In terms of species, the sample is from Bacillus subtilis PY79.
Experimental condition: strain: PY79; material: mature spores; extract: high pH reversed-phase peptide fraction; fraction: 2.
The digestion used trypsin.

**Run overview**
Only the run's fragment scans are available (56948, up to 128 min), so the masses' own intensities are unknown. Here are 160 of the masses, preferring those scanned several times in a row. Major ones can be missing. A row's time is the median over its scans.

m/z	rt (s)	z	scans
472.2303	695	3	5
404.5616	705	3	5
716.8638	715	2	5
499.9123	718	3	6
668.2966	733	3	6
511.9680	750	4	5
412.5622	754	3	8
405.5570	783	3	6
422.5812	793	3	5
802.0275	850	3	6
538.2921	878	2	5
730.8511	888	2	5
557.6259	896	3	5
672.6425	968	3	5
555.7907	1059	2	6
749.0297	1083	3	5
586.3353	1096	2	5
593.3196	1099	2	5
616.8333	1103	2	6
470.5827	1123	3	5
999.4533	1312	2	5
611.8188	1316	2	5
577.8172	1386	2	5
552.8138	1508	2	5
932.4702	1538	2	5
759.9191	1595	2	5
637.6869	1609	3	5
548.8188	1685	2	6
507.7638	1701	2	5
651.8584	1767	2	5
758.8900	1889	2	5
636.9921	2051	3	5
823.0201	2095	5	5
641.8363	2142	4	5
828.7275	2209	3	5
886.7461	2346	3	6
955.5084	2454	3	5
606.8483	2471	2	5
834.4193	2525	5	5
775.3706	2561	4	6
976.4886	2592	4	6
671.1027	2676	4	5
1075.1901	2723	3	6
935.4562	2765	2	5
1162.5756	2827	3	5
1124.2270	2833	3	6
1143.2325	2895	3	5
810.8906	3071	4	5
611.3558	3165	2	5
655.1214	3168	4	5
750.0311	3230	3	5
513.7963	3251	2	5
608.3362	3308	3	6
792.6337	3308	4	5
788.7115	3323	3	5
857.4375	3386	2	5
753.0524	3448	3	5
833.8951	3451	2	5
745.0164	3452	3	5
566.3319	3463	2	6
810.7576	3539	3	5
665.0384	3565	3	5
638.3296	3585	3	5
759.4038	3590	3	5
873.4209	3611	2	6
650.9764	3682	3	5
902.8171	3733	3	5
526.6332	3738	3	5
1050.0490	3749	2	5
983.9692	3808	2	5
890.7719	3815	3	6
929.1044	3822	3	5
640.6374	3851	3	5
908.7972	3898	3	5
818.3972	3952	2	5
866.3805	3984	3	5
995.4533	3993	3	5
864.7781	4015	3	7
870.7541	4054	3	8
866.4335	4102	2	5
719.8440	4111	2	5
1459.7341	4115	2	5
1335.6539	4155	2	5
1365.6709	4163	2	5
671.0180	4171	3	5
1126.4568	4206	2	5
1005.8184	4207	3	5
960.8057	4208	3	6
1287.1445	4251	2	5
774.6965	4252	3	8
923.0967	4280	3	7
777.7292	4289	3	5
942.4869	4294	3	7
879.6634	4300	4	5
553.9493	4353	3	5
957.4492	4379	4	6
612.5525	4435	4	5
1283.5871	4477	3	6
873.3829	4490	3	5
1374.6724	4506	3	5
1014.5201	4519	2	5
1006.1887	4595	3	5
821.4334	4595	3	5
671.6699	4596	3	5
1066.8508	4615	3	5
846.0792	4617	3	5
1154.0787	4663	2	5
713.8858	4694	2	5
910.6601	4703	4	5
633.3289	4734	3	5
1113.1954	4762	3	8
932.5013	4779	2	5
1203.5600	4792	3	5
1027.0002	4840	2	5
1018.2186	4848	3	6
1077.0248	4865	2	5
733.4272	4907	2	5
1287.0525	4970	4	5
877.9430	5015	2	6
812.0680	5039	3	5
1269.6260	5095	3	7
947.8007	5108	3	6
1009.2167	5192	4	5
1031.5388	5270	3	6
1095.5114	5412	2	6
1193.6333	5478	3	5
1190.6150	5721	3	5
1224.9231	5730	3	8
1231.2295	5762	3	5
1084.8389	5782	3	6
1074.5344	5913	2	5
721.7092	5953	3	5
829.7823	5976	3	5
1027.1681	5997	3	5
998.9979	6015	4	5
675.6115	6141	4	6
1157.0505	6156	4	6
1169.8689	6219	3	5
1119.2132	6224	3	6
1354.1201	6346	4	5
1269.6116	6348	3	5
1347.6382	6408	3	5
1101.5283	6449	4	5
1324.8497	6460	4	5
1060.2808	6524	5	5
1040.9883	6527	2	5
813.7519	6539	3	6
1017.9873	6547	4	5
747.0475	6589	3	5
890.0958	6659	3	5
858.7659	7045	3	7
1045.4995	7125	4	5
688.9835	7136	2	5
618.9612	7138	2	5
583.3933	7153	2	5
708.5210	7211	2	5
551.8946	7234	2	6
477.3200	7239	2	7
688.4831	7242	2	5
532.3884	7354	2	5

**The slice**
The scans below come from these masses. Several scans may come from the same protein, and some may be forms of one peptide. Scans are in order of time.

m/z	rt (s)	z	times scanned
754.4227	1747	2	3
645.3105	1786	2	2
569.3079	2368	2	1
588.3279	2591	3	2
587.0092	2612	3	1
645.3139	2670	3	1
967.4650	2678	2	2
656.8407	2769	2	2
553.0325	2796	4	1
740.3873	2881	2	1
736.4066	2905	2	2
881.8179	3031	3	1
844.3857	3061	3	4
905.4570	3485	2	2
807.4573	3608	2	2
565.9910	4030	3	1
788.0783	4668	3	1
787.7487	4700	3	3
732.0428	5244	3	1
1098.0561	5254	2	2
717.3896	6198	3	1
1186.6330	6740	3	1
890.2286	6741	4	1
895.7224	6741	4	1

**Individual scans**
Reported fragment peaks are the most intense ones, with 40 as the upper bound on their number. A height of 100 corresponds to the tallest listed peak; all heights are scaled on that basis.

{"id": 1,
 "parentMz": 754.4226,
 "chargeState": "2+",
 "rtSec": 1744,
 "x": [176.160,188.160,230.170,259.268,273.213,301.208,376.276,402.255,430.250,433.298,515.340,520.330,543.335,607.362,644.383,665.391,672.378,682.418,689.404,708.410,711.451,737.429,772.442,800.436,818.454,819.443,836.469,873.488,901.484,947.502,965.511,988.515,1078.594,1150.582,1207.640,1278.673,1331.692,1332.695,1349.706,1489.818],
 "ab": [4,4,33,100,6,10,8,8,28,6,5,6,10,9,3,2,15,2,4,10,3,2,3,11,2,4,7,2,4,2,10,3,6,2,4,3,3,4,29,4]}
Peak assignments:
- 376.28: y1 +K[TMT6plex]
- 433.30: y2 +G
- 520.33: y3 +S
- 607.36: y4 +S
- 708.41: y5 +T
- 836.47: y6 +Q
- 965.51: y7 +E
- 1078.59: y8 +I
- 1207.64: y9 +E
- 301.21: b1 +[TMT6plex]-A
- 430.25: b2 +E
- 543.34: b3 +I
- 672.38: b4 +E
- 800.44: b5 +Q
- 901.48: b6 +T
- 988.52: b7 +S
- 818.45: y6-H2O
- 819.44: y6-NH3
- 947.50: y7-H2O
- 273.21: a1
- 402.26: a2
- 515.34: a3
- 644.38: a4
- 772.44: a5
- 873.49: a6
- 230.17: cleaved tag
Peptide: [TMT6plex]-AEIEQTSSGK[TMT6plex] [almost certain, 99%]
Source protein: DNA gyrase subunit A (gyrA, P05653)

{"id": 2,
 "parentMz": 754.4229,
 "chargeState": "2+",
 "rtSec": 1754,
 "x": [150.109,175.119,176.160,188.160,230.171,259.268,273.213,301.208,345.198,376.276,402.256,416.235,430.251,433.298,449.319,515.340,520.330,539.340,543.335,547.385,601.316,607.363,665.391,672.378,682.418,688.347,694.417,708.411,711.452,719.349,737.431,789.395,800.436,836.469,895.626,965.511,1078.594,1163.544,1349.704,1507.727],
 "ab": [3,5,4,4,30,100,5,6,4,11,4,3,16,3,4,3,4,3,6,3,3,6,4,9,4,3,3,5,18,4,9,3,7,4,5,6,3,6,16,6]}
Same precursor as scan 1 and at about the same time. Recurring here: that scan's y1, y2, y3, y4, y5, y6, y7 and y8.
Peak assignments:
- 376.28: y1 +K[TMT6plex]
- 433.30: y2 +G
- 520.33: y3 +S
- 607.36: y4 +S
- 708.41: y5 +T
- 836.47: y6 +Q
- 965.51: y7 +E
- 1078.59: y8 +I
- 301.21: b1 +[TMT6plex]-A
- 430.25: b2 +E
- 543.34: b3 +I
- 672.38: b4 +E
- 800.44: b5 +Q
- 273.21: a1
- 402.26: a2
- 515.34: a3
- 230.17: cleaved tag
Peptide: [TMT6plex]-AEIEQTSSGK[TMT6plex] [almost certain, 99%]
Source protein: DNA gyrase subunit A (gyrA, P05653)
Likely interfering peptide: [TMT6plex]-DAANSTPQFGDR [z=2] - y1 175.12, b2 416.24, b4 601.32, b5 688.35, y6 719.35, b6 789.40, y11 1163.54

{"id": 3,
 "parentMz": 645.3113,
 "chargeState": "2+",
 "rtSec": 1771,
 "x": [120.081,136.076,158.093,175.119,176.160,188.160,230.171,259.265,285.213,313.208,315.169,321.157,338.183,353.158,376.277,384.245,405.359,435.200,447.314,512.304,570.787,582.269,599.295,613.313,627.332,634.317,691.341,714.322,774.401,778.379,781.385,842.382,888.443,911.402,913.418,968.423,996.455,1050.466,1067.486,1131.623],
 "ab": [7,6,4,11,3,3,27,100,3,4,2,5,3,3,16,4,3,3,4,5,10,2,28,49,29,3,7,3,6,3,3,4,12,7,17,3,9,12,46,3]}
Peak assignments:
- 175.12: y1 +R
- 338.18: y2 +Y
- 599.30: y4 +FN
- 714.32: y5 +D
- 842.38: y6 +Q
- 913.42: y7 +A
- 158.09: y1-NH3
- 321.16: y2-NH3
- 435.20: y3-NH3
- 582.27: y4-NH3
- 384.25: b2-CH4SO
- 512.30: b3-CH4SO
- 627.33: b4-CH4SO
- 774.40: b5-CH4SO
- 888.44: b6-CH4SO
- 613.31: parent-CH4SO++
- 120.08: imm(F)
- 136.08: imm(Y)
- 230.17: cleaved tag
Peptide: [TMT6plex]-M[Oxidation]AQDFNYR [almost certain, 99%]
Source protein: DNA gyrase subunit A (gyrA, P05653)

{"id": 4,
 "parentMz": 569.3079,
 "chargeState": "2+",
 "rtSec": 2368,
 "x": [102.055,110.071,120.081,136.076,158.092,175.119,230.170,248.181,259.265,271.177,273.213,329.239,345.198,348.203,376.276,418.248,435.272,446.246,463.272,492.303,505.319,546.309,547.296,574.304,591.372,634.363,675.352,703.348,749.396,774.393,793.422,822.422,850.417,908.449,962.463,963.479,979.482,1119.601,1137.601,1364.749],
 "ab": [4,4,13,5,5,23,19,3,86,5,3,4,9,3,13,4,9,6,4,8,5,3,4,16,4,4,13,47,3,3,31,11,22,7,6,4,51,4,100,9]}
Peak assignments:
- 175.12: y1 +R
- 435.27: y3 +FL
- 793.42: y6 +TQE
- 345.20: b1 +[TMT6plex]-D
- 446.25: b2 +T
- 574.30: b3 +Q
- 703.35: b4 +E
- 850.42: b5 +F
- 158.09: y1-NH3
- 271.18: y2-NH3
- 675.35: y5-NH3
- 418.25: a2
- 546.31: a3
- 822.42: a5
- 102.06: imm(E)
- 120.08: imm(F)
- 230.17: cleaved tag
Peptide: [TMT6plex]-DTQEFLR [almost certain, 99%]
Source protein: Putative dipeptidase YtjP (ytjP, O34944)

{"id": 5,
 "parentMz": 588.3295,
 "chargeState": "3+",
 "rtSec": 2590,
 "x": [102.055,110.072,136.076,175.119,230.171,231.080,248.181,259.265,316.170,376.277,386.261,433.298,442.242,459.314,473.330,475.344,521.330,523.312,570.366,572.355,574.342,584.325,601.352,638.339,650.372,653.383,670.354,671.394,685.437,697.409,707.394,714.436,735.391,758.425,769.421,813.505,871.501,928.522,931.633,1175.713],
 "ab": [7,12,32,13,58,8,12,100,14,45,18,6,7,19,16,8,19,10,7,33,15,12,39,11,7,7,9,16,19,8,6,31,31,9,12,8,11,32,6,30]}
Peak assignments:
- 175.12: y1 +R
- 572.36: y5
- 685.44: y6 +L
- 871.50: y8 +GE
- 928.52: y9 +G
- 521.33: b2 +YK[TMT6plex]
- 650.37: b3 +E
- 707.39: b4 +G
- 102.06: imm(E)
- 136.08: imm(Y)
- 230.17: cleaved tag
Peptide: YK[TMT6plex]EGQGGELGINIR [almost certain, 99%]
Source protein: Putative dipeptidase YtjP (ytjP, O34944)

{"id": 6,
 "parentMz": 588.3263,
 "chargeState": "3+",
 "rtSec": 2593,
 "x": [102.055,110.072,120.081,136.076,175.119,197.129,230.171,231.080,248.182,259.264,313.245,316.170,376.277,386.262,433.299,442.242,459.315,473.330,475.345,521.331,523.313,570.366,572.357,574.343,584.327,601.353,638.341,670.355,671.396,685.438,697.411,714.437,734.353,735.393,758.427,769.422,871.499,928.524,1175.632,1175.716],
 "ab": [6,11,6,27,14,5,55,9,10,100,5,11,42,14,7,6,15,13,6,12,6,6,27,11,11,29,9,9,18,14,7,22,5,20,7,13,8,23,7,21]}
The same precursor as scan 5 and at about the same time. The peaks in common include scan 5's b2, y1, y5, y6, y8 and y9.
Peak assignments:
- 175.12: y1 +R
- 572.36: y5
- 685.44: y6 +L
- 871.50: y8 +GE
- 928.52: y9 +G
- 521.33: b2 +YK[TMT6plex]
- 102.06: imm(E)
- 136.08: imm(Y)
- 230.17: cleaved tag
Peptide: YK[TMT6plex]EGQGGELGINIR [highly likely, 90%]
Source protein: Putative dipeptidase YtjP (ytjP, O34944)

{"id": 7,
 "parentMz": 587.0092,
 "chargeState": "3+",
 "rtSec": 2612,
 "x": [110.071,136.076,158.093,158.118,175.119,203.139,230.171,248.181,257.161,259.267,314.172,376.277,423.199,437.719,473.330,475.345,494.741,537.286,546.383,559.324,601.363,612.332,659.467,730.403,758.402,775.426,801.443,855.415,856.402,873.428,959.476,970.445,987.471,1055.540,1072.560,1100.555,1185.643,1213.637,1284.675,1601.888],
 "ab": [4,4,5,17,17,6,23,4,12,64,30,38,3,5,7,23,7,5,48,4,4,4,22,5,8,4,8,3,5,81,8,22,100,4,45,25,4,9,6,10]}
Peak assignments:
- 376.28: y1 +K[TMT6plex]
- 475.35: y2 +V
- 546.38: y3 +A
- 659.47: y4 +I
- 758.40: b4
- 873.43: b5 +D
- 987.47: b6 +N
- 1100.56: b7 +I
- 1213.64: b8 +I
- 1284.68: b9 +A
- 612.33: b3-NH3
- 855.42: b5-H2O
- 856.40: b5-NH3
- 970.45: b6-NH3
- 601.36: a3
- 730.40: a4
- 959.48: a6
- 1072.56: a7
- 1185.64: a8
- 230.17: cleaved tag
Peptide: [TMT6plex]-RNEEDNIIAVK[TMT6plex] [almost certain, 99%]
Source protein: Uncharacterized protein YwsA (ywsA, P96728)

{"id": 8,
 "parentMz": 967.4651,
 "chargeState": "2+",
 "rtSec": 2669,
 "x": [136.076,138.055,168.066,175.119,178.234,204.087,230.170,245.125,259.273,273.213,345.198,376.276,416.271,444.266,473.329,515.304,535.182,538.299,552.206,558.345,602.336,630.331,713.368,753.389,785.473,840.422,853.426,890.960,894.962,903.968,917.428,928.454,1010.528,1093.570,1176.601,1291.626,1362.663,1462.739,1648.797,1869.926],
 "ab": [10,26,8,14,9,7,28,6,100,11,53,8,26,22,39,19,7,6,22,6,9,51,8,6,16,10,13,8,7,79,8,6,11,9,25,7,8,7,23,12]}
Peak assignments:
- 175.12: y1 +R
- 538.30: y4 +YIS
- 753.39: y6 +QS
- 840.42: y7 +S
- 1010.53: y9 +GI
- 345.20: b1 +[TMT6plex]-D
- 444.27: b2 +V
- 515.30: b3 +A
- 630.33: b4 +D
- 245.13: y2-NH3
- 1093.57: y10-CH4SO
- 713.37: b5-CH4SO
- 917.43: b7-CH4SO
- 416.27: a2
- 602.34: a4
- 136.08: imm(Y)
- 230.17: cleaved tag
Peptide: [TMT6plex]-DVADM[Oxidation]M[Oxidation]GISQSYISR [almost certain, 99%]
Source protein: RNA polymerase sigma-E factor (sigE, P06222)

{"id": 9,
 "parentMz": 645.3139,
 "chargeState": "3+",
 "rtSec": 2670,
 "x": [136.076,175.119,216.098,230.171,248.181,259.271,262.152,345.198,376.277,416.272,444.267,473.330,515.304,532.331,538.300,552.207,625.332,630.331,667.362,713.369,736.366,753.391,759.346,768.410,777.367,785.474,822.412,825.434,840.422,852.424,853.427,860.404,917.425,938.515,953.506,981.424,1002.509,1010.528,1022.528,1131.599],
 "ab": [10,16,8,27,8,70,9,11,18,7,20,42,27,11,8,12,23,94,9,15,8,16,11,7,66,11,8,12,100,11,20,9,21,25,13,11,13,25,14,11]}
The same neutral mass as scan 8, at another charge and at about the same time. Shared peaks include scan 8's b2, b3, b4, y1, y4, y6, y7 and y9.
Peak assignments:
- 175.12: y1 +R
- 262.15: y2 +S
- 538.30: y4 +YI
- 625.33: y5 +S
- 753.39: y6 +Q
- 840.42: y7 +S
- 953.51: y8 +I
- 1010.53: y9 +G
- 345.20: b1 +[TMT6plex]-D
- 444.27: b2 +V
- 515.30: b3 +A
- 630.33: b4 +D
- 777.37: b5 +M[Oxidation]
- 981.42: b7 +M[Oxidation]G
- 736.37: y6-NH3
- 822.41: y7-H2O
- 713.37: b5-CH4SO
- 860.40: b6-CH4SO
- 917.43: b7-CH4SO
- 416.27: a2
- 216.10: SQ internal
- 136.08: imm(Y)
- 230.17: cleaved tag
Peptide: [TMT6plex]-DVADM[Oxidation]M[Oxidation]GISQSYISR [almost certain, 99%]
Source protein: RNA polymerase sigma-E factor (sigE, P06222)

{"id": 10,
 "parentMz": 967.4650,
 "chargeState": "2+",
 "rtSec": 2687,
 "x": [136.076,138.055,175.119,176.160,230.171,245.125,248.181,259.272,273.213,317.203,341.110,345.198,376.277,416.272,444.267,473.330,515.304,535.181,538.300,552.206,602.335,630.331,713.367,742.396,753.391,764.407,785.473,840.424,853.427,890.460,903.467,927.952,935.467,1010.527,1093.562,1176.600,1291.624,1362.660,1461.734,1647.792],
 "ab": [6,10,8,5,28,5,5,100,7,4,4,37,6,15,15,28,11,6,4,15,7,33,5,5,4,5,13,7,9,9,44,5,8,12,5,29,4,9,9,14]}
The same precursor as scan 8 and at about the same time. The peaks in common include scan 8's b2, b3, b4, y1, y4, y6, y7 and y9.
Peak assignments:
- 175.12: y1 +R
- 538.30: y4 +YIS
- 753.39: y6 +QS
- 840.42: y7 +S
- 1010.53: y9 +GI
- 345.20: b1 +[TMT6plex]-D
- 444.27: b2 +V
- 515.30: b3 +A
- 630.33: b4 +D
- 245.13: y2-NH3
- 1093.56: y10-CH4SO
- 713.37: b5-CH4SO
- 317.20: a1
- 416.27: a2
- 602.34: a4
- 935.47: parent-CH4SO++
- 136.08: imm(Y)
- 230.17: cleaved tag
Peptide: [TMT6plex]-DVADM[Oxidation]M[Oxidation]GISQSYISR [almost certain, 99%]
Source protein: RNA polymerase sigma-E factor (sigE, P06222)

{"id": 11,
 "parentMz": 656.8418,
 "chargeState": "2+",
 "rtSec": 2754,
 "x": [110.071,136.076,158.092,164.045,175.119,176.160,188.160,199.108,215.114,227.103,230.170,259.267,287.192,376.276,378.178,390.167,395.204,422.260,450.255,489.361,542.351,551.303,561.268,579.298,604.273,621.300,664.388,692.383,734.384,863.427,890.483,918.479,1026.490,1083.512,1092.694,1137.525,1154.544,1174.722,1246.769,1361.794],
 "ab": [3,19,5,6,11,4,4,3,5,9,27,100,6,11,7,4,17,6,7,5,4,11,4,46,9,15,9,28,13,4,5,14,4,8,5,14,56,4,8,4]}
Peak assignments:
- 175.12: y1 +R
- 395.20: y3 +YG
- 621.30: y5 +PE
- 734.38: y6 +I
- 863.43: y7 +E
- 1026.49: y8 +Y
- 287.19: b1 +[TMT6plex]-G
- 450.26: b2 +Y
- 579.30: b3 +E
- 692.38: b4 +I
- 918.48: b6 +PE
- 158.09: y1-NH3
- 215.11: y2-NH3
- 378.18: y3-NH3
- 604.27: y5-NH3
- 422.26: a2
- 551.30: a3
- 664.39: a4
- 890.48: a6
- 199.11: PE-CO internal
- 227.10: PE internal
- 390.17: PEY internal
- 136.08: imm(Y)
- 230.17: cleaved tag
Peptide: [TMT6plex]-GYEIPEYGR [almost certain, 99%]
Source protein: DNA gyrase subunit A (gyrA, P05653)

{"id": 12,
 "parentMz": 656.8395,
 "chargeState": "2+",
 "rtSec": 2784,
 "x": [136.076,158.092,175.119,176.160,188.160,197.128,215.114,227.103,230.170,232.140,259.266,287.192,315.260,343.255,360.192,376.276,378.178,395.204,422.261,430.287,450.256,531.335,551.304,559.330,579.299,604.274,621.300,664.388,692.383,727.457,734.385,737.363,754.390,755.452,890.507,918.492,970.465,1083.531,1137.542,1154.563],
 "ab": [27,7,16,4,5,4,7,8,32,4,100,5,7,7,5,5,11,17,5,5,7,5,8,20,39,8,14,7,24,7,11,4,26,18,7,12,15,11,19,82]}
The same precursor as scan 11. Shared peaks include scan 11's b1, b2, b3, b4, y1, y3, y5 and y6.
Peak assignments:
- 175.12: y1 +R
- 232.14: y2 +G
- 395.20: y3 +Y
- 621.30: y5 +PE
- 734.39: y6 +I
- 287.19: b1 +[TMT6plex]-G
- 450.26: b2 +Y
- 579.30: b3 +E
- 692.38: b4 +I
- 158.09: y1-NH3
- 215.11: y2-NH3
- 378.18: y3-NH3
- 604.27: y5-NH3
- 422.26: a2
- 551.30: a3
- 664.39: a4
- 136.08: imm(Y)
- 230.17: cleaved tag
Peptide: [TMT6plex]-GYEIPEYGR [almost certain, 99%]
Source protein: DNA gyrase subunit A (gyrA, P05653)
Likely interfering peptide: [TMT6plex]-LSEPVYYGR [z=2] - b2 430.29, b3 559.33, y6 754.39, b5 755.45, y8 970.47

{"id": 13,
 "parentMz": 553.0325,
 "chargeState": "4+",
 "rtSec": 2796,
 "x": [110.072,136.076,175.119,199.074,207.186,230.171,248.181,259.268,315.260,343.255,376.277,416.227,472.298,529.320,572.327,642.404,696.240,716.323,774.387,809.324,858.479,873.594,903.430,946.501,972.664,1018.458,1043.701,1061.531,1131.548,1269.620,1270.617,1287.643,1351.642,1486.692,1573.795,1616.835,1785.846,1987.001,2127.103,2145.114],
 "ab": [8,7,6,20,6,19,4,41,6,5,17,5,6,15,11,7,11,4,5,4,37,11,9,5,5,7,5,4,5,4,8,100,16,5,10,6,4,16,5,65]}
Peak assignments:
- 175.12: y1 +R
- 1351.64: y11
- 343.26: b1 +[TMT6plex]-I
- 472.30: b2 +E
- 529.32: b3 +G
- 642.40: b4 +I
- 858.48: b6 +TD
- 1573.80: b12
- 416.23: y4-CH4SO
- 572.33: y5-CH4SO
- 774.39: y7-CH4SO
- 903.43: y8-CH4SO
- 1018.46: y9-CH4SO
- 1287.64: y11-CH4SO
- 315.26: a1
- 230.17: cleaved tag
Peptide: [TMT6plex]-IEGITDLRDESDRTGM[Oxidation]R [highly likely, 90%]
Source protein: DNA gyrase subunit A (gyrA, P05653)

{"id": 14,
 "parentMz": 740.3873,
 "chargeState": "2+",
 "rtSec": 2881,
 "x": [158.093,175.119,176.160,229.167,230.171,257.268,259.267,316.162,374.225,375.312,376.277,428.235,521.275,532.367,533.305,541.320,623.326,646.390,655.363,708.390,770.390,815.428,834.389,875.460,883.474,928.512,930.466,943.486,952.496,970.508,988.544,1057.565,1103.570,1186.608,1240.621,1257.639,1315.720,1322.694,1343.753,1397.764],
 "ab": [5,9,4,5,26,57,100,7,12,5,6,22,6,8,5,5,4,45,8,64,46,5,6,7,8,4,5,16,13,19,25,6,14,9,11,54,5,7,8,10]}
Peak assignments:
- 175.12: y1 +R
- 533.31: y5
- 646.39: y6 +I
- 875.46: y8 +ND
- 988.54: y9 +I
- 1103.57: y10 +D
- 834.39: b5
- 158.09: y1-NH3
- 316.16: y3-NH3
- 428.24: b2-CH4SO
- 541.32: b3-CH4SO
- 655.36: b4-CH4SO
- 770.39: b5-CH4SO
- 883.47: b6-CH4SO
- 970.51: b7-CH4SO
- 708.39: parent-CH4SO++
- 230.17: cleaved tag
Peptide: [TMT6plex]-M[Oxidation]DINDISITGR [almost certain, 99%]
Source protein: DNA gyrase subunit A (gyrA, P05653)

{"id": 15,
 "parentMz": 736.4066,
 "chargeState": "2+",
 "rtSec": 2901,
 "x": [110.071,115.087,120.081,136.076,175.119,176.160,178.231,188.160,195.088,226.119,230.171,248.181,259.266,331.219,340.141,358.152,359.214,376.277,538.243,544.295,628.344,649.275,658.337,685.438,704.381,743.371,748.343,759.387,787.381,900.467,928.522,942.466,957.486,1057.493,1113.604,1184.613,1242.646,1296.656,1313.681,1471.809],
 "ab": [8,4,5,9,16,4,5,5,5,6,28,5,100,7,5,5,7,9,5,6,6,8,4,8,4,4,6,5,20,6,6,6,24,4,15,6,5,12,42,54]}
Relative to scan 6, the neutral mass is about 291.16 Da lighter. Shared peaks include that scan's y1, y6 and y9.
Peak assignments:
- 175.12: y1 +R
- 685.44: y6
- 928.52: y9 +GGE
- 1113.60: y11 +GQ
- 359.21: b1 +[TMT6plex]-E
- 544.30: b3 +GQ
- 658.34: b5 +GG
- 787.38: b6 +E
- 900.47: b7 +L
- 957.49: b8 +G
- 1184.61: b10 +IN
- 331.22: a1
- 759.39: a6
- 1471.81: parent
- 230.17: cleaved tag
Peptide: [TMT6plex]-EGQGGELGINIR [almost certain, 99%]
Source protein: Putative dipeptidase YtjP (ytjP, O34944)

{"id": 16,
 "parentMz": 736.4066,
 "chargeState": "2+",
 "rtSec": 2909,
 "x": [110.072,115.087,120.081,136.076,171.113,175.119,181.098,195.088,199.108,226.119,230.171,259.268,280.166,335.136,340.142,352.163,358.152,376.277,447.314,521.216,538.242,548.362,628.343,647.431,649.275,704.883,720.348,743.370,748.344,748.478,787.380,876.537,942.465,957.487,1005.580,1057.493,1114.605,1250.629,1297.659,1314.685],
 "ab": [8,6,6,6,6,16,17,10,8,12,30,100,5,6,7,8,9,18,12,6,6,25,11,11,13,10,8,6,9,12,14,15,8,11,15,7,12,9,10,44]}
The same precursor as scan 15 and at about the same time. Shared peaks include scan 15's b6, b8 and y1.
Peak assignments:
- 175.12: y1 +R
- 787.38: b6
- 957.49: b8 +LG
- 230.17: cleaved tag
Peptide: [TMT6plex]-EGQGGELGINIR [highly likely, 90%]
Source protein: Putative dipeptidase YtjP (ytjP, O34944)

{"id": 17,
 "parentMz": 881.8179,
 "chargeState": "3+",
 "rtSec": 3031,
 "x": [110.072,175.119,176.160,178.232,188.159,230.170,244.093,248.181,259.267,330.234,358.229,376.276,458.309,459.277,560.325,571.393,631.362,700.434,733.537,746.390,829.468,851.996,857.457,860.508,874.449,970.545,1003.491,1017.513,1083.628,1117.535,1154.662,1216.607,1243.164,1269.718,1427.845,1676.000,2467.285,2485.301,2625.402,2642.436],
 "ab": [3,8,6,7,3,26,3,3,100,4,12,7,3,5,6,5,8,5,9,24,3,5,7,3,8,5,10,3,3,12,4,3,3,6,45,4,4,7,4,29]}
Peak assignments:
- 175.12: y1 +R
- 458.31: y4 +IAV
- 571.39: y5 +I
- 700.43: y6 +E
- 1427.85: y11
- 358.23: b1 +[TMT6plex]-Q
- 459.28: b2 +T
- 560.33: b3 +T
- 631.36: b4 +A
- 746.39: b5 +D
- 874.45: b6 +Q
- 1003.49: b7 +E
- 1117.54: b8 +N
- 1216.61: b9 +V
- 330.23: a1
- 857.46: PSGK[TMT6plex]EE internal
- 230.17: cleaved tag
Peptide: [TMT6plex]-QTTADQENVPSGK[TMT6plex]EEIIAVR [almost certain, 99%]
Source protein: Uncharacterized protein YwsA (ywsA, P96728)

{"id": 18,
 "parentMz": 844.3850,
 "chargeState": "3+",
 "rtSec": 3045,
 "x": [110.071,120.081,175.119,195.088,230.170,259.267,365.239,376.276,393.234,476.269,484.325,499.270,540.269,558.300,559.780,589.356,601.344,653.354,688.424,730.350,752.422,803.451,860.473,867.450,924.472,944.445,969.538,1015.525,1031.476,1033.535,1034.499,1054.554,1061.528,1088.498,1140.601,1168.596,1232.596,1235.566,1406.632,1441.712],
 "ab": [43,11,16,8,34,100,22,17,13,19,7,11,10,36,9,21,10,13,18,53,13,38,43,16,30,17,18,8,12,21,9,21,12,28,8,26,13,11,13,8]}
Peak assignments:
- 175.12: y1 +R
- 393.23: b1 +[TMT6plex]-Y
- 540.27: b2 +M[Oxidation]
- 653.35: b3 +L
- 752.42: b4 +V
- 867.45: b5 +D
- 924.47: b6 +G
- 1061.53: b7 +H
- 559.78: b8++ +G
- 1232.60: b9 +N
- 558.30: y6-CH4SO
- 730.35: y8-CH4SO
- 944.45: y10-CH4SO
- 1031.48: y11-CH4SO
- 1088.50: y12-CH4SO
- 1235.57: y13-CH4SO
- 1406.63: y15-CH4SO
- 476.27: b2-CH4SO
- 589.36: b3-CH4SO
- 688.42: b4-CH4SO
- 803.45: b5-CH4SO
- 860.47: b6-CH4SO
- 1054.55: b8-CH4SO
- 1168.60: b9-CH4SO
- 365.24: a1
- 1033.54: a7
- 110.07: imm(H)
- 120.08: imm(F)
- 230.17: cleaved tag
Peptide: [TMT6plex]-YM[Oxidation]LVDGHGNFGSVDGDSAAAM[Oxidation]R [highly likely, 90%]
Source protein: DNA gyrase subunit A (gyrA, P05653)

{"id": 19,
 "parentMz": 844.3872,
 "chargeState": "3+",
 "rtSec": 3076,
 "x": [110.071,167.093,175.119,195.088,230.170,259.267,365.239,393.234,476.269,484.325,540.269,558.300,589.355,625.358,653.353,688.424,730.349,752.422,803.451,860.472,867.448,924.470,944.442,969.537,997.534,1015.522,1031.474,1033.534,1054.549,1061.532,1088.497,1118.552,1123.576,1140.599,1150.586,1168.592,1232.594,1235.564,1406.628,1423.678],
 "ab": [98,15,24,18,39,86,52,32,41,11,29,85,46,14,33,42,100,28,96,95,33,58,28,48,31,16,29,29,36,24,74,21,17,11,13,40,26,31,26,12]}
Same precursor as scan 18. Recurring here: scan 18's b2, b3, b4, b5, b6, b7, b9 and y1.
Peak assignments:
- 175.12: y1 +R
- 393.23: b1 +[TMT6plex]-Y
- 540.27: b2 +M[Oxidation]
- 653.35: b3 +L
- 752.42: b4 +V
- 867.45: b5 +D
- 924.47: b6 +G
- 1061.53: b7 +H
- 1118.55: b8 +G
- 1232.59: b9 +N
- 558.30: y6-CH4SO
- 730.35: y8-CH4SO
- 944.44: y10-CH4SO
- 1031.47: y11-CH4SO
- 1088.50: y12-CH4SO
- 1235.56: y13-CH4SO
- 1406.63: y15-CH4SO
- 476.27: b2-CH4SO
- 589.36: b3-CH4SO
- 688.42: b4-CH4SO
- 803.45: b5-CH4SO
- 860.47: b6-CH4SO
- 997.53: b7-CH4SO
- 1054.55: b8-CH4SO
- 1168.59: b9-CH4SO
- 365.24: a1
- 625.36: a3
- 1033.53: a7
- 110.07: imm(H)
- 230.17: cleaved tag
Peptide: [TMT6plex]-YM[Oxidation]LVDGHGNFGSVDGDSAAAM[Oxidation]R [highly likely, 90%]
Source protein: DNA gyrase subunit A (gyrA, P05653)

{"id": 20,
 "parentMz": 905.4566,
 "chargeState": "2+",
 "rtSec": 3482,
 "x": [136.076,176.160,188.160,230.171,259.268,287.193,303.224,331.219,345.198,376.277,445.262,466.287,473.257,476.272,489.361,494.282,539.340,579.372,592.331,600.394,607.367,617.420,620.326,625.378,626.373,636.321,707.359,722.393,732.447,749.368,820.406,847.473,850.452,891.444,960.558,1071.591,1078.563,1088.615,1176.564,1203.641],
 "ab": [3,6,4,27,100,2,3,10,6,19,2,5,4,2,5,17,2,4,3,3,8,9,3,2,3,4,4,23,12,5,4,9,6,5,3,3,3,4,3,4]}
Peak assignments:
- 376.28: y1 +K[TMT6plex]
- 539.34: y2 +Y
- 626.37: y3 +S
- 345.20: b1 +[TMT6plex]-D
- 473.26: b2 +Q
- 620.33: b3 +F
- 749.37: b4 +E
- 820.41: b5 +A
- 891.44: b6 +A
- 445.26: a2
- 592.33: a3
- 136.08: imm(Y)
- 230.17: cleaved tag
Peptide: [TMT6plex]-DQFEAAYESYK[TMT6plex] picked at isotope +1 [almost certain, 99%]
Source protein: Uncharacterized protein YwsA (ywsA, P96728)

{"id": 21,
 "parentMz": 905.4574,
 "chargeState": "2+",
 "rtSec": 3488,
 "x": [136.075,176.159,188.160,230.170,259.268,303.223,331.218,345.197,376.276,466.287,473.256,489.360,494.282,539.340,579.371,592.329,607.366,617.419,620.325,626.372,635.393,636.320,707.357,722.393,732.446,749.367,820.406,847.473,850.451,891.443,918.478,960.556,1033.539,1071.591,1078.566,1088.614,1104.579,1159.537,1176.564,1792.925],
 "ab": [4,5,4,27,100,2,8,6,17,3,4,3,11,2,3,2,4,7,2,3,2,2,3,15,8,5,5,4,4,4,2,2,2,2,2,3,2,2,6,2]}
Peak assignments:
- 376.28: y1 +K[TMT6plex]
- 539.34: y2 +Y
- 626.37: y3 +S
- 918.48: y5 +YE
- 345.20: b1 +[TMT6plex]-D
- 473.26: b2 +Q
- 620.33: b3 +F
- 749.37: b4 +E
- 820.41: b5 +A
- 891.44: b6 +A
- 592.33: a3
- 136.08: imm(Y)
- 230.17: cleaved tag
Peptide: [TMT6plex]-DQFEAAYESYK[TMT6plex] picked at isotope +1 [almost certain, 99%]
Source protein: Uncharacterized protein YwsA (ywsA, P96728)

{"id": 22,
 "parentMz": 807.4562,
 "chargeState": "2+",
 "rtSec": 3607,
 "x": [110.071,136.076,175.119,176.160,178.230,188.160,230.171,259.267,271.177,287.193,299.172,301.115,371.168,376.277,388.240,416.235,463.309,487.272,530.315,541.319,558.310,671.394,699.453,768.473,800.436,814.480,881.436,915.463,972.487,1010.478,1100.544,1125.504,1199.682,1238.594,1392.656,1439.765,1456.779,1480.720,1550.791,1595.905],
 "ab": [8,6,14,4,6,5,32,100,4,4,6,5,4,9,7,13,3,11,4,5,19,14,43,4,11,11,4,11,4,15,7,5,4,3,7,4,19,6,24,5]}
Peak assignments:
- 175.12: y1 +R
- 699.45: y6
- 814.48: y7 +N[Deamidated]
- 287.19: b1 +[TMT6plex]-G
- 416.24: b2 +E
- 487.27: b3 +A
- 558.31: b4 +A
- 671.39: b5 +I
- 800.44: b6 +E
- 915.46: b7 +N[Deamidated]
- 972.49: b8 +G
- 1100.54: b9 +Q
- 271.18: y2-NH3
- 388.24: a2
- 530.32: a4
- 299.17: GQL internal
- 301.12: N[Deamidated]GQ internal
- 230.17: cleaved tag
Peptide: [TMT6plex]-GEAAIEN[Deamidated]GQLILR [almost certain, 99%]
Source protein: Putative dipeptidase YtjP (ytjP, O34944)

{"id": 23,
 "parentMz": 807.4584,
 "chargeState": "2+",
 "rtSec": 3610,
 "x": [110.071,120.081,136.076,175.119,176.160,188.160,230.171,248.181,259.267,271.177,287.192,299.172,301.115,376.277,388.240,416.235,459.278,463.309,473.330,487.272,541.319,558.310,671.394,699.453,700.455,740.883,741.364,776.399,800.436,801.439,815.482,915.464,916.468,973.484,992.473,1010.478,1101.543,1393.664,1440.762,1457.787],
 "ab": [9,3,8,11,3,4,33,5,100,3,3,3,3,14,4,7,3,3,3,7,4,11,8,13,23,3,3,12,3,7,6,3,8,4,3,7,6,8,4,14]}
Same precursor as scan 22 and at about the same time. Recurring here: scan 22's b2, b3, b4, b5, b6, b7, y1 and y6.
Peak assignments:
- 175.12: y1 +R
- 699.45: y6
- 287.19: b1 +[TMT6plex]-G
- 416.24: b2 +E
- 487.27: b3 +A
- 558.31: b4 +A
- 671.39: b5 +I
- 800.44: b6 +E
- 915.46: b7 +N[Deamidated]
- 271.18: y2-NH3
- 388.24: a2
- 459.28: a3
- 230.17: cleaved tag
Peptide: [TMT6plex]-GEAAIEN[Deamidated]GQLILR [almost certain, 99%]
Source protein: Putative dipeptidase YtjP (ytjP, O34944)

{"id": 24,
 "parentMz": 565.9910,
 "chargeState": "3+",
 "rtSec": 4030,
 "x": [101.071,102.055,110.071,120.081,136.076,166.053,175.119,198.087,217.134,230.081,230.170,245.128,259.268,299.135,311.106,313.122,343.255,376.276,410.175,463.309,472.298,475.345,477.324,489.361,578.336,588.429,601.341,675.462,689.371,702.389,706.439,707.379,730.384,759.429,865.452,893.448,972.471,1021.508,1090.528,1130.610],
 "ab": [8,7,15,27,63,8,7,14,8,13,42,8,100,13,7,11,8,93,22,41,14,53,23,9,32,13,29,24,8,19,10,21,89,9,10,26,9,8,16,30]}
Peak assignments:
- 376.28: y1 +K[TMT6plex]
- 475.35: y2 +V
- 588.43: y3 +L
- 675.46: y4 +S
- 343.26: b1 +[TMT6plex]-I
- 472.30: b2 +E
- 601.34: b3 +E
- 730.38: b4 +E
- 893.45: b5 +Y
- 1021.51: b6 +Q
- 1090.53: b7-H2O
- 702.39: a4
- 865.45: a5
- 101.07: imm(Q)
- 102.06: imm(E)
- 136.08: imm(Y)
- 230.17: cleaved tag
Peptide: [TMT6plex]-IEEEYQSLVK[TMT6plex] [almost certain, 99%]
Source protein: DNA gyrase subunit A (gyrA, P05653)

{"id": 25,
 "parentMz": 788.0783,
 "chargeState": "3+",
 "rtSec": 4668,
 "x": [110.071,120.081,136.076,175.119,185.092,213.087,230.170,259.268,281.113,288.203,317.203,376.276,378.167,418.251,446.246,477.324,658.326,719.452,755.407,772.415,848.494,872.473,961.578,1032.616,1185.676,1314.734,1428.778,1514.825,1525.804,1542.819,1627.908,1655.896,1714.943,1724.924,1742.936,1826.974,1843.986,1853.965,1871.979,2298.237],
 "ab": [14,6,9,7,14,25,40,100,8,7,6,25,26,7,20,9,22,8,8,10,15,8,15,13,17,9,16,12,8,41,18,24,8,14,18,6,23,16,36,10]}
Peak assignments:
- 281.11: y2 +DF
- 378.17: y3 +P
- 317.20: b1 +[TMT6plex]-S
- 446.25: b2 +E
- 658.33: b4 +PD
- 1314.73: b8
- 1428.78: b9 +N
- 1542.82: b10 +N
- 1655.90: b11 +L
- 1742.94: b12 +S
- 1871.98: b13 +E
- 1525.80: b10-NH3
- 1724.92: b12-H2O
- 1853.97: b13-H2O
- 418.25: a2
- 1514.83: a10
- 1627.91: a11
- 1714.94: a12
- 1843.99: a13
- 185.09: PD-CO internal
- 213.09: PD internal
- 120.08: imm(F)
- 230.17: cleaved tag
Peptide: [TMT6plex]-SEPDGIK[TMT6plex]ENNLSELPDF [almost certain, 99%]
Source protein: Uncharacterized protein YwsA (ywsA, P96728)

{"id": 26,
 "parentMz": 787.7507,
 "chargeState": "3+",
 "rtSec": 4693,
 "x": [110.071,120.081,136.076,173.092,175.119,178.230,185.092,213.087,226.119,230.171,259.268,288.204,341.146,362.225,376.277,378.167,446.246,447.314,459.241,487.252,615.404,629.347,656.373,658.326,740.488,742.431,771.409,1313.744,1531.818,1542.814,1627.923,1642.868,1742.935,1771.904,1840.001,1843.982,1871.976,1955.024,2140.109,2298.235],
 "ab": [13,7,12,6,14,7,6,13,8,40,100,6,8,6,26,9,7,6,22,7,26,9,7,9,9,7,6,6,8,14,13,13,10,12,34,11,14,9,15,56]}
Peak assignments:
- 175.12: y1 +R
- 459.24: b2 +[TMT6plex]-NN[Deamidated]
- 629.35: b4 +GL
- 742.43: b5 +I
- 656.37: y6-CH4SO
- 230.17: cleaved tag
Peptide: [TMT6plex]-NN[Deamidated]GLIALSLREDDELM[Oxidation]GVR [about even, 55%]
Source protein: DNA gyrase subunit A (gyrA, P05653), if the peptide is right

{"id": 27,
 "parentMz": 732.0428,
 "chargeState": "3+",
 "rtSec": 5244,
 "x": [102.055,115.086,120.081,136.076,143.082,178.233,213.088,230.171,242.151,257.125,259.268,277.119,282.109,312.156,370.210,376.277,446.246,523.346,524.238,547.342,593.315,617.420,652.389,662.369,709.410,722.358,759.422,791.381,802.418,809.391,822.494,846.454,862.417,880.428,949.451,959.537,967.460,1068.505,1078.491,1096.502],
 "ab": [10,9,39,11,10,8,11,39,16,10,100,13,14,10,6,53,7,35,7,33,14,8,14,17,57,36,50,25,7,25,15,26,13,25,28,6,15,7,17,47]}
Peak assignments:
- 376.28: y1 +K[TMT6plex]
- 523.35: y2 +F
- 652.39: y3 +E
- 709.41: y4 +G
- 822.49: y5 +L
- 446.25: b2 +[TMT6plex]-DT
- 593.32: b3 +F
- 722.36: b4 +E
- 809.39: b5 +S
- 880.43: b6 +A
- 967.46: b7 +S
- 1096.50: b8 +E
- 791.38: b5-H2O
- 862.42: b6-H2O
- 949.45: b7-H2O
- 1078.49: b8-H2O
- 1068.51: a8
- 277.12: FE internal
- 102.06: imm(E)
- 120.08: imm(F)
- 230.17: cleaved tag
Peptide: [TMT6plex]-DTFESASEFELGEFK[TMT6plex] [highly likely, 90%]
Source protein: Putative dipeptidase YtjP (ytjP, O34944)

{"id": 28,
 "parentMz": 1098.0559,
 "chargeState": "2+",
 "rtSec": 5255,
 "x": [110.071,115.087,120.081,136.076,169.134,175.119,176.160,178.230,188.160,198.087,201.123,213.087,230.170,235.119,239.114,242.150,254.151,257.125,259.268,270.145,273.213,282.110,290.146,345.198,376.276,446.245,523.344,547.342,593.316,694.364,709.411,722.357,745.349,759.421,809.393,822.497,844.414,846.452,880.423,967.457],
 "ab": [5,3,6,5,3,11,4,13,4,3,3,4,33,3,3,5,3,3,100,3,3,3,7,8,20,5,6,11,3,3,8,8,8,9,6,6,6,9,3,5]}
Peak assignments:
- 376.28: y1 +K[TMT6plex]
- 523.34: y2 +F
- 709.41: y4 +GE
- 822.50: y5 +L
- 345.20: b1 +[TMT6plex]-D
- 446.25: b2 +T
- 593.32: b3 +F
- 722.36: b4 +E
- 809.39: b5 +S
- 880.42: b6 +A
- 967.46: b7 +S
- 694.36: a4
- 120.08: imm(F)
- 230.17: cleaved tag
Peptide: [TMT6plex]-DTFESASEFELGEFK[TMT6plex] picked at isotope +1 [almost certain, 99%]
Source protein: Putative dipeptidase YtjP (ytjP, O34944)

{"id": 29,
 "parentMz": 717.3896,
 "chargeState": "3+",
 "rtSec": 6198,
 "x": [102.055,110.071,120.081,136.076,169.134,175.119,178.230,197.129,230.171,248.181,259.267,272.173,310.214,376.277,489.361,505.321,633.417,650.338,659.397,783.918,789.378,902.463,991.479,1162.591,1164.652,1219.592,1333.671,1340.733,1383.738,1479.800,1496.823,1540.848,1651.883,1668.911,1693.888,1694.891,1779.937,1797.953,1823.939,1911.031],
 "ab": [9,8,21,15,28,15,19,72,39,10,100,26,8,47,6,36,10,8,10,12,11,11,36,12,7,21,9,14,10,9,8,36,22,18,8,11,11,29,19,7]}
Peak assignments: nothing assigned
Peptide: not identified

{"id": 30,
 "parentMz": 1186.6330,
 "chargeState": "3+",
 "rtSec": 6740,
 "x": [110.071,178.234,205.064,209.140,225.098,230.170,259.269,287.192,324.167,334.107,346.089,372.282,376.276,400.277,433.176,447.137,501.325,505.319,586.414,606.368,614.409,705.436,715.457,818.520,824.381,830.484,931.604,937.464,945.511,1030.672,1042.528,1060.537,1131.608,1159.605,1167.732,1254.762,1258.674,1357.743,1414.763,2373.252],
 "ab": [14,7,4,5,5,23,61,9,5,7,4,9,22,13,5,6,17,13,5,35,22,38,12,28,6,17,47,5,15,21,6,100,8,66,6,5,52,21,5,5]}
Peak assignments:
- 376.28: y1 +K[TMT6plex]
- 505.32: y2 +E
- 606.37: y3 +T
- 705.44: y4 +V
- 818.52: y5 +I
- 931.60: y6 +L
- 1030.67: y7 +V
- 1167.73: y8 +H
- 1254.76: y9 +S
- 287.19: b1 +[TMT6plex]-G
- 400.28: b2 +I
- 501.33: b3 +T
- 614.41: b4 +L
- 715.46: b5 +T
- 830.48: b6 +D
- 945.51: b7 +D
- 1060.54: b8 +D
- 1159.61: b9 +V
- 1258.67: b10 +V
- 1357.74: b11 +V
- 1414.76: b12 +G
- 1042.53: b8-H2O
- 372.28: a2
- 586.41: a4
- 1131.61: a9
- 205.06: GM[Oxidation] internal
- 225.10: SH internal
- 324.17: SHV internal
- 334.11: GM[Oxidation]E internal
- 346.09: DDD internal
- 433.18: VGM[Oxidation]E internal
- 447.14: TDDD internal
- 110.07: imm(H)
- 230.17: cleaved tag
Peptide: [TMT6plex]-GITLTDDDVVVGM[Oxidation]EILEEESHVLIVTEK[TMT6plex] [almost certain, 99%]
Source protein: DNA gyrase subunit A (gyrA, P05653)

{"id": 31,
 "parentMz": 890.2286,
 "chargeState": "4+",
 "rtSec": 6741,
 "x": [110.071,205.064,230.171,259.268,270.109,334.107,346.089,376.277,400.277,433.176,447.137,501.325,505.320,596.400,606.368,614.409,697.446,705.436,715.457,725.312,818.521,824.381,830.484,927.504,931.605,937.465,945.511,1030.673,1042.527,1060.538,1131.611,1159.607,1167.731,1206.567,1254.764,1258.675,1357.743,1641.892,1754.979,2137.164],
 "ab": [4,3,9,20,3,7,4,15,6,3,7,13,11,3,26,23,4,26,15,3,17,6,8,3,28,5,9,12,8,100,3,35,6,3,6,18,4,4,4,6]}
The same neutral mass as scan 30, at another charge and at about the same time. Shared peaks include scan 30's y2, y3, y4, y5, y6, y7, y8 and y9.
Peak assignments:
- 376.28: y1 +K[TMT6plex]
- 505.32: y2 +E
- 606.37: y3 +T
- 705.44: y4 +V
- 818.52: y5 +I
- 931.61: y6 +L
- 1030.67: y7 +V
- 1167.73: y8 +H
- 1254.76: y9 +S
- 1641.89: y12 +EEE
- 1754.98: y13 +L
- 400.28: b2 +[TMT6plex]-GI
- 501.33: b3 +T
- 614.41: b4 +L
- 715.46: b5 +T
- 830.48: b6 +D
- 945.51: b7 +D
- 1060.54: b8 +D
- 1159.61: b9 +V
- 1258.68: b10 +V
- 1357.74: b11 +V
- 2137.16: y17-CH4SO
- 596.40: b4-H2O
- 697.45: b5-H2O
- 927.50: b7-H2O
- 1042.53: b8-H2O
- 1131.61: a9
- 205.06: GM[Oxidation] internal
- 334.11: GM[Oxidation]E internal
- 346.09: DDD internal
- 433.18: VGM[Oxidation]E internal
- 447.14: TDDD internal
- 110.07: imm(H)
- 230.17: cleaved tag
Peptide: [TMT6plex]-GITLTDDDVVVGM[Oxidation]EILEEESHVLIVTEK[TMT6plex] [almost certain, 99%]
Source protein: DNA gyrase subunit A (gyrA, P05653)

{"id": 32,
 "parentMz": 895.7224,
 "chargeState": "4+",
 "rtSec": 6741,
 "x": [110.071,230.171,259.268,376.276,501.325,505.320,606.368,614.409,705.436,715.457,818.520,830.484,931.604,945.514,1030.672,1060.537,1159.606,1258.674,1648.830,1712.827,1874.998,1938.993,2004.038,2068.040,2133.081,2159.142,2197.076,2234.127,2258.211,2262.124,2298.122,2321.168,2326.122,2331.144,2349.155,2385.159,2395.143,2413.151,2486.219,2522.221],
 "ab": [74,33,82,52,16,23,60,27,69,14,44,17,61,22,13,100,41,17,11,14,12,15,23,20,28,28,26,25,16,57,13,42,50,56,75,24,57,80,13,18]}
Relative to scan 31, this peptide measures about 21.98 Da heavier. Shared peaks include scan 31's b10, y1, y2, y3, y4, y5, y6 and y7.
Peak assignments:
- 376.28: y1 +K[TMT6plex]
- 505.32: y2 +E
- 606.37: y3 +T
- 705.44: y4 +V
- 818.52: y5 +I
- 931.60: y6 +L
- 1030.67: y7 +V
- 501.33: b3 +[TMT6plex]-GIT
- 614.41: b4 +L
- 715.46: b5 +T
- 830.48: b6 +D
- 945.51: b7 +D
- 1060.54: b8 +D
- 1159.61: b9 +V
- 1258.67: b10 +V
- 1712.83: b14
- 1938.99: b16 +IL
- 2068.04: b17 +E
- 2197.08: b18 +E
- 2326.12: b19 +E
- 2413.15: b20 +S
- 2159.14: y17-CH4SO
- 2258.21: y18-CH4SO
- 1648.83: b14-CH4SO
- 1875.00: b16-CH4SO
- 2004.04: b17-CH4SO
- 2133.08: b18-CH4SO
- 2262.12: b19-CH4SO
- 2349.16: b20-CH4SO
- 2395.14: b20-H2O
- 2486.22: b21-CH4SO
- 2298.12: a19
- 2385.16: a20
- 110.07: imm(H)
- 230.17: cleaved tag
Peptide: [TMT6plex]-GITLTDDDVVVGM[Oxidation]EILEEESHVLIVTEK[TMT6plex] + a sodium ion in place of a proton (+21.982 Da) (site open) [highly likely, 90%]
Source protein: DNA gyrase subunit A (gyrA, P05653)

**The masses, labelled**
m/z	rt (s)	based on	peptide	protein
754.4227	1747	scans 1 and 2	[TMT6plex]-AEIEQTSSGK[TMT6plex]	gyrA
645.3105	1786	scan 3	[TMT6plex]-M[Oxidation]AQDFNYR	gyrA
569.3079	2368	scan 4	[TMT6plex]-DTQEFLR	ytjP
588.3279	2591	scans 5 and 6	YK[TMT6plex]EGQGGELGINIR	ytjP
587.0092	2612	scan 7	[TMT6plex]-RNEEDNIIAVK[TMT6plex]	ywsA
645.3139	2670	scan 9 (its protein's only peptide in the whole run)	[TMT6plex]-DVADM[Oxidation]M[Oxidation]GISQSYISR	sigE (rests on one peptide)
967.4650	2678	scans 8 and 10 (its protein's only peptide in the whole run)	[TMT6plex]-DVADM[Oxidation]M[Oxidation]GISQSYISR	sigE (rests on one peptide)
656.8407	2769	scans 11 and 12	[TMT6plex]-GYEIPEYGR	gyrA
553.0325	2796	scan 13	[TMT6plex]-IEGITDLRDESDRTGM[Oxidation]R	gyrA
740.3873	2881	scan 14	[TMT6plex]-M[Oxidation]DINDISITGR	gyrA
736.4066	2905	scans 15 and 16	[TMT6plex]-EGQGGELGINIR	ytjP
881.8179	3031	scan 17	[TMT6plex]-QTTADQENVPSGK[TMT6plex]EEIIAVR	ywsA
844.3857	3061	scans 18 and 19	[TMT6plex]-YM[Oxidation]LVDGHGNFGSVDGDSAAAM[Oxidation]R	gyrA
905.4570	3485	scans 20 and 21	[TMT6plex]-DQFEAAYESYK[TMT6plex] picked at isotope +1	ywsA
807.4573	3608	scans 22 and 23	[TMT6plex]-GEAAIEN[Deamidated]GQLILR	ytjP
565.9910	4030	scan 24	[TMT6plex]-IEEEYQSLVK[TMT6plex]	gyrA
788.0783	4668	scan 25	[TMT6plex]-SEPDGIK[TMT6plex]ENNLSELPDF	ywsA
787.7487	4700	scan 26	[TMT6plex]-NN[Deamidated]GLIALSLREDDELM[Oxidation]GVR (uncertain)	gyrA, if the peptide is right
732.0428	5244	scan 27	[TMT6plex]-DTFESASEFELGEFK[TMT6plex]	ytjP
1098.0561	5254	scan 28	[TMT6plex]-DTFESASEFELGEFK[TMT6plex] picked at isotope +1	ytjP
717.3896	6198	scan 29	unlabelled	-
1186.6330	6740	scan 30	[TMT6plex]-GITLTDDDVVVGM[Oxidation]EILEEESHVLIVTEK[TMT6plex]	gyrA
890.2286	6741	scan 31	[TMT6plex]-GITLTDDDVVVGM[Oxidation]EILEEESHVLIVTEK[TMT6plex]	gyrA
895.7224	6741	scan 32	[TMT6plex]-GITLTDDDVVVGM[Oxidation]EILEEESHVLIVTEK[TMT6plex] + a sodium ion in place of a proton (+21.982 Da) (site open)	gyrA

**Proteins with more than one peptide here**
- Scans 1, 2, 3, 11, 12, 13, 14, 18, 19, 24, 30, 31 and 32: 8 peptides of DNA gyrase subunit A (gyrA, P05653). These scans cover residues 93-122, 247-256, 286-302, 440-449, 571-579, 690-717 and 774-784 of its 821 residues. Scan 26 may belong here too.
- Scans 4, 5, 6, 15, 16, 22, 23, 27 and 28: 5 peptides of Putative dipeptidase YtjP (ytjP, O34944). These scans cover residues 17-23, 249-261, 336-349 and 361-375 of its 463 residues.
- Scans 7, 17, 20, 21 and 25: 4 peptides of Uncharacterized protein YwsA (ywsA, P96728). These scans cover residues 2-12, 15-45 and 82-98 of its 98 residues.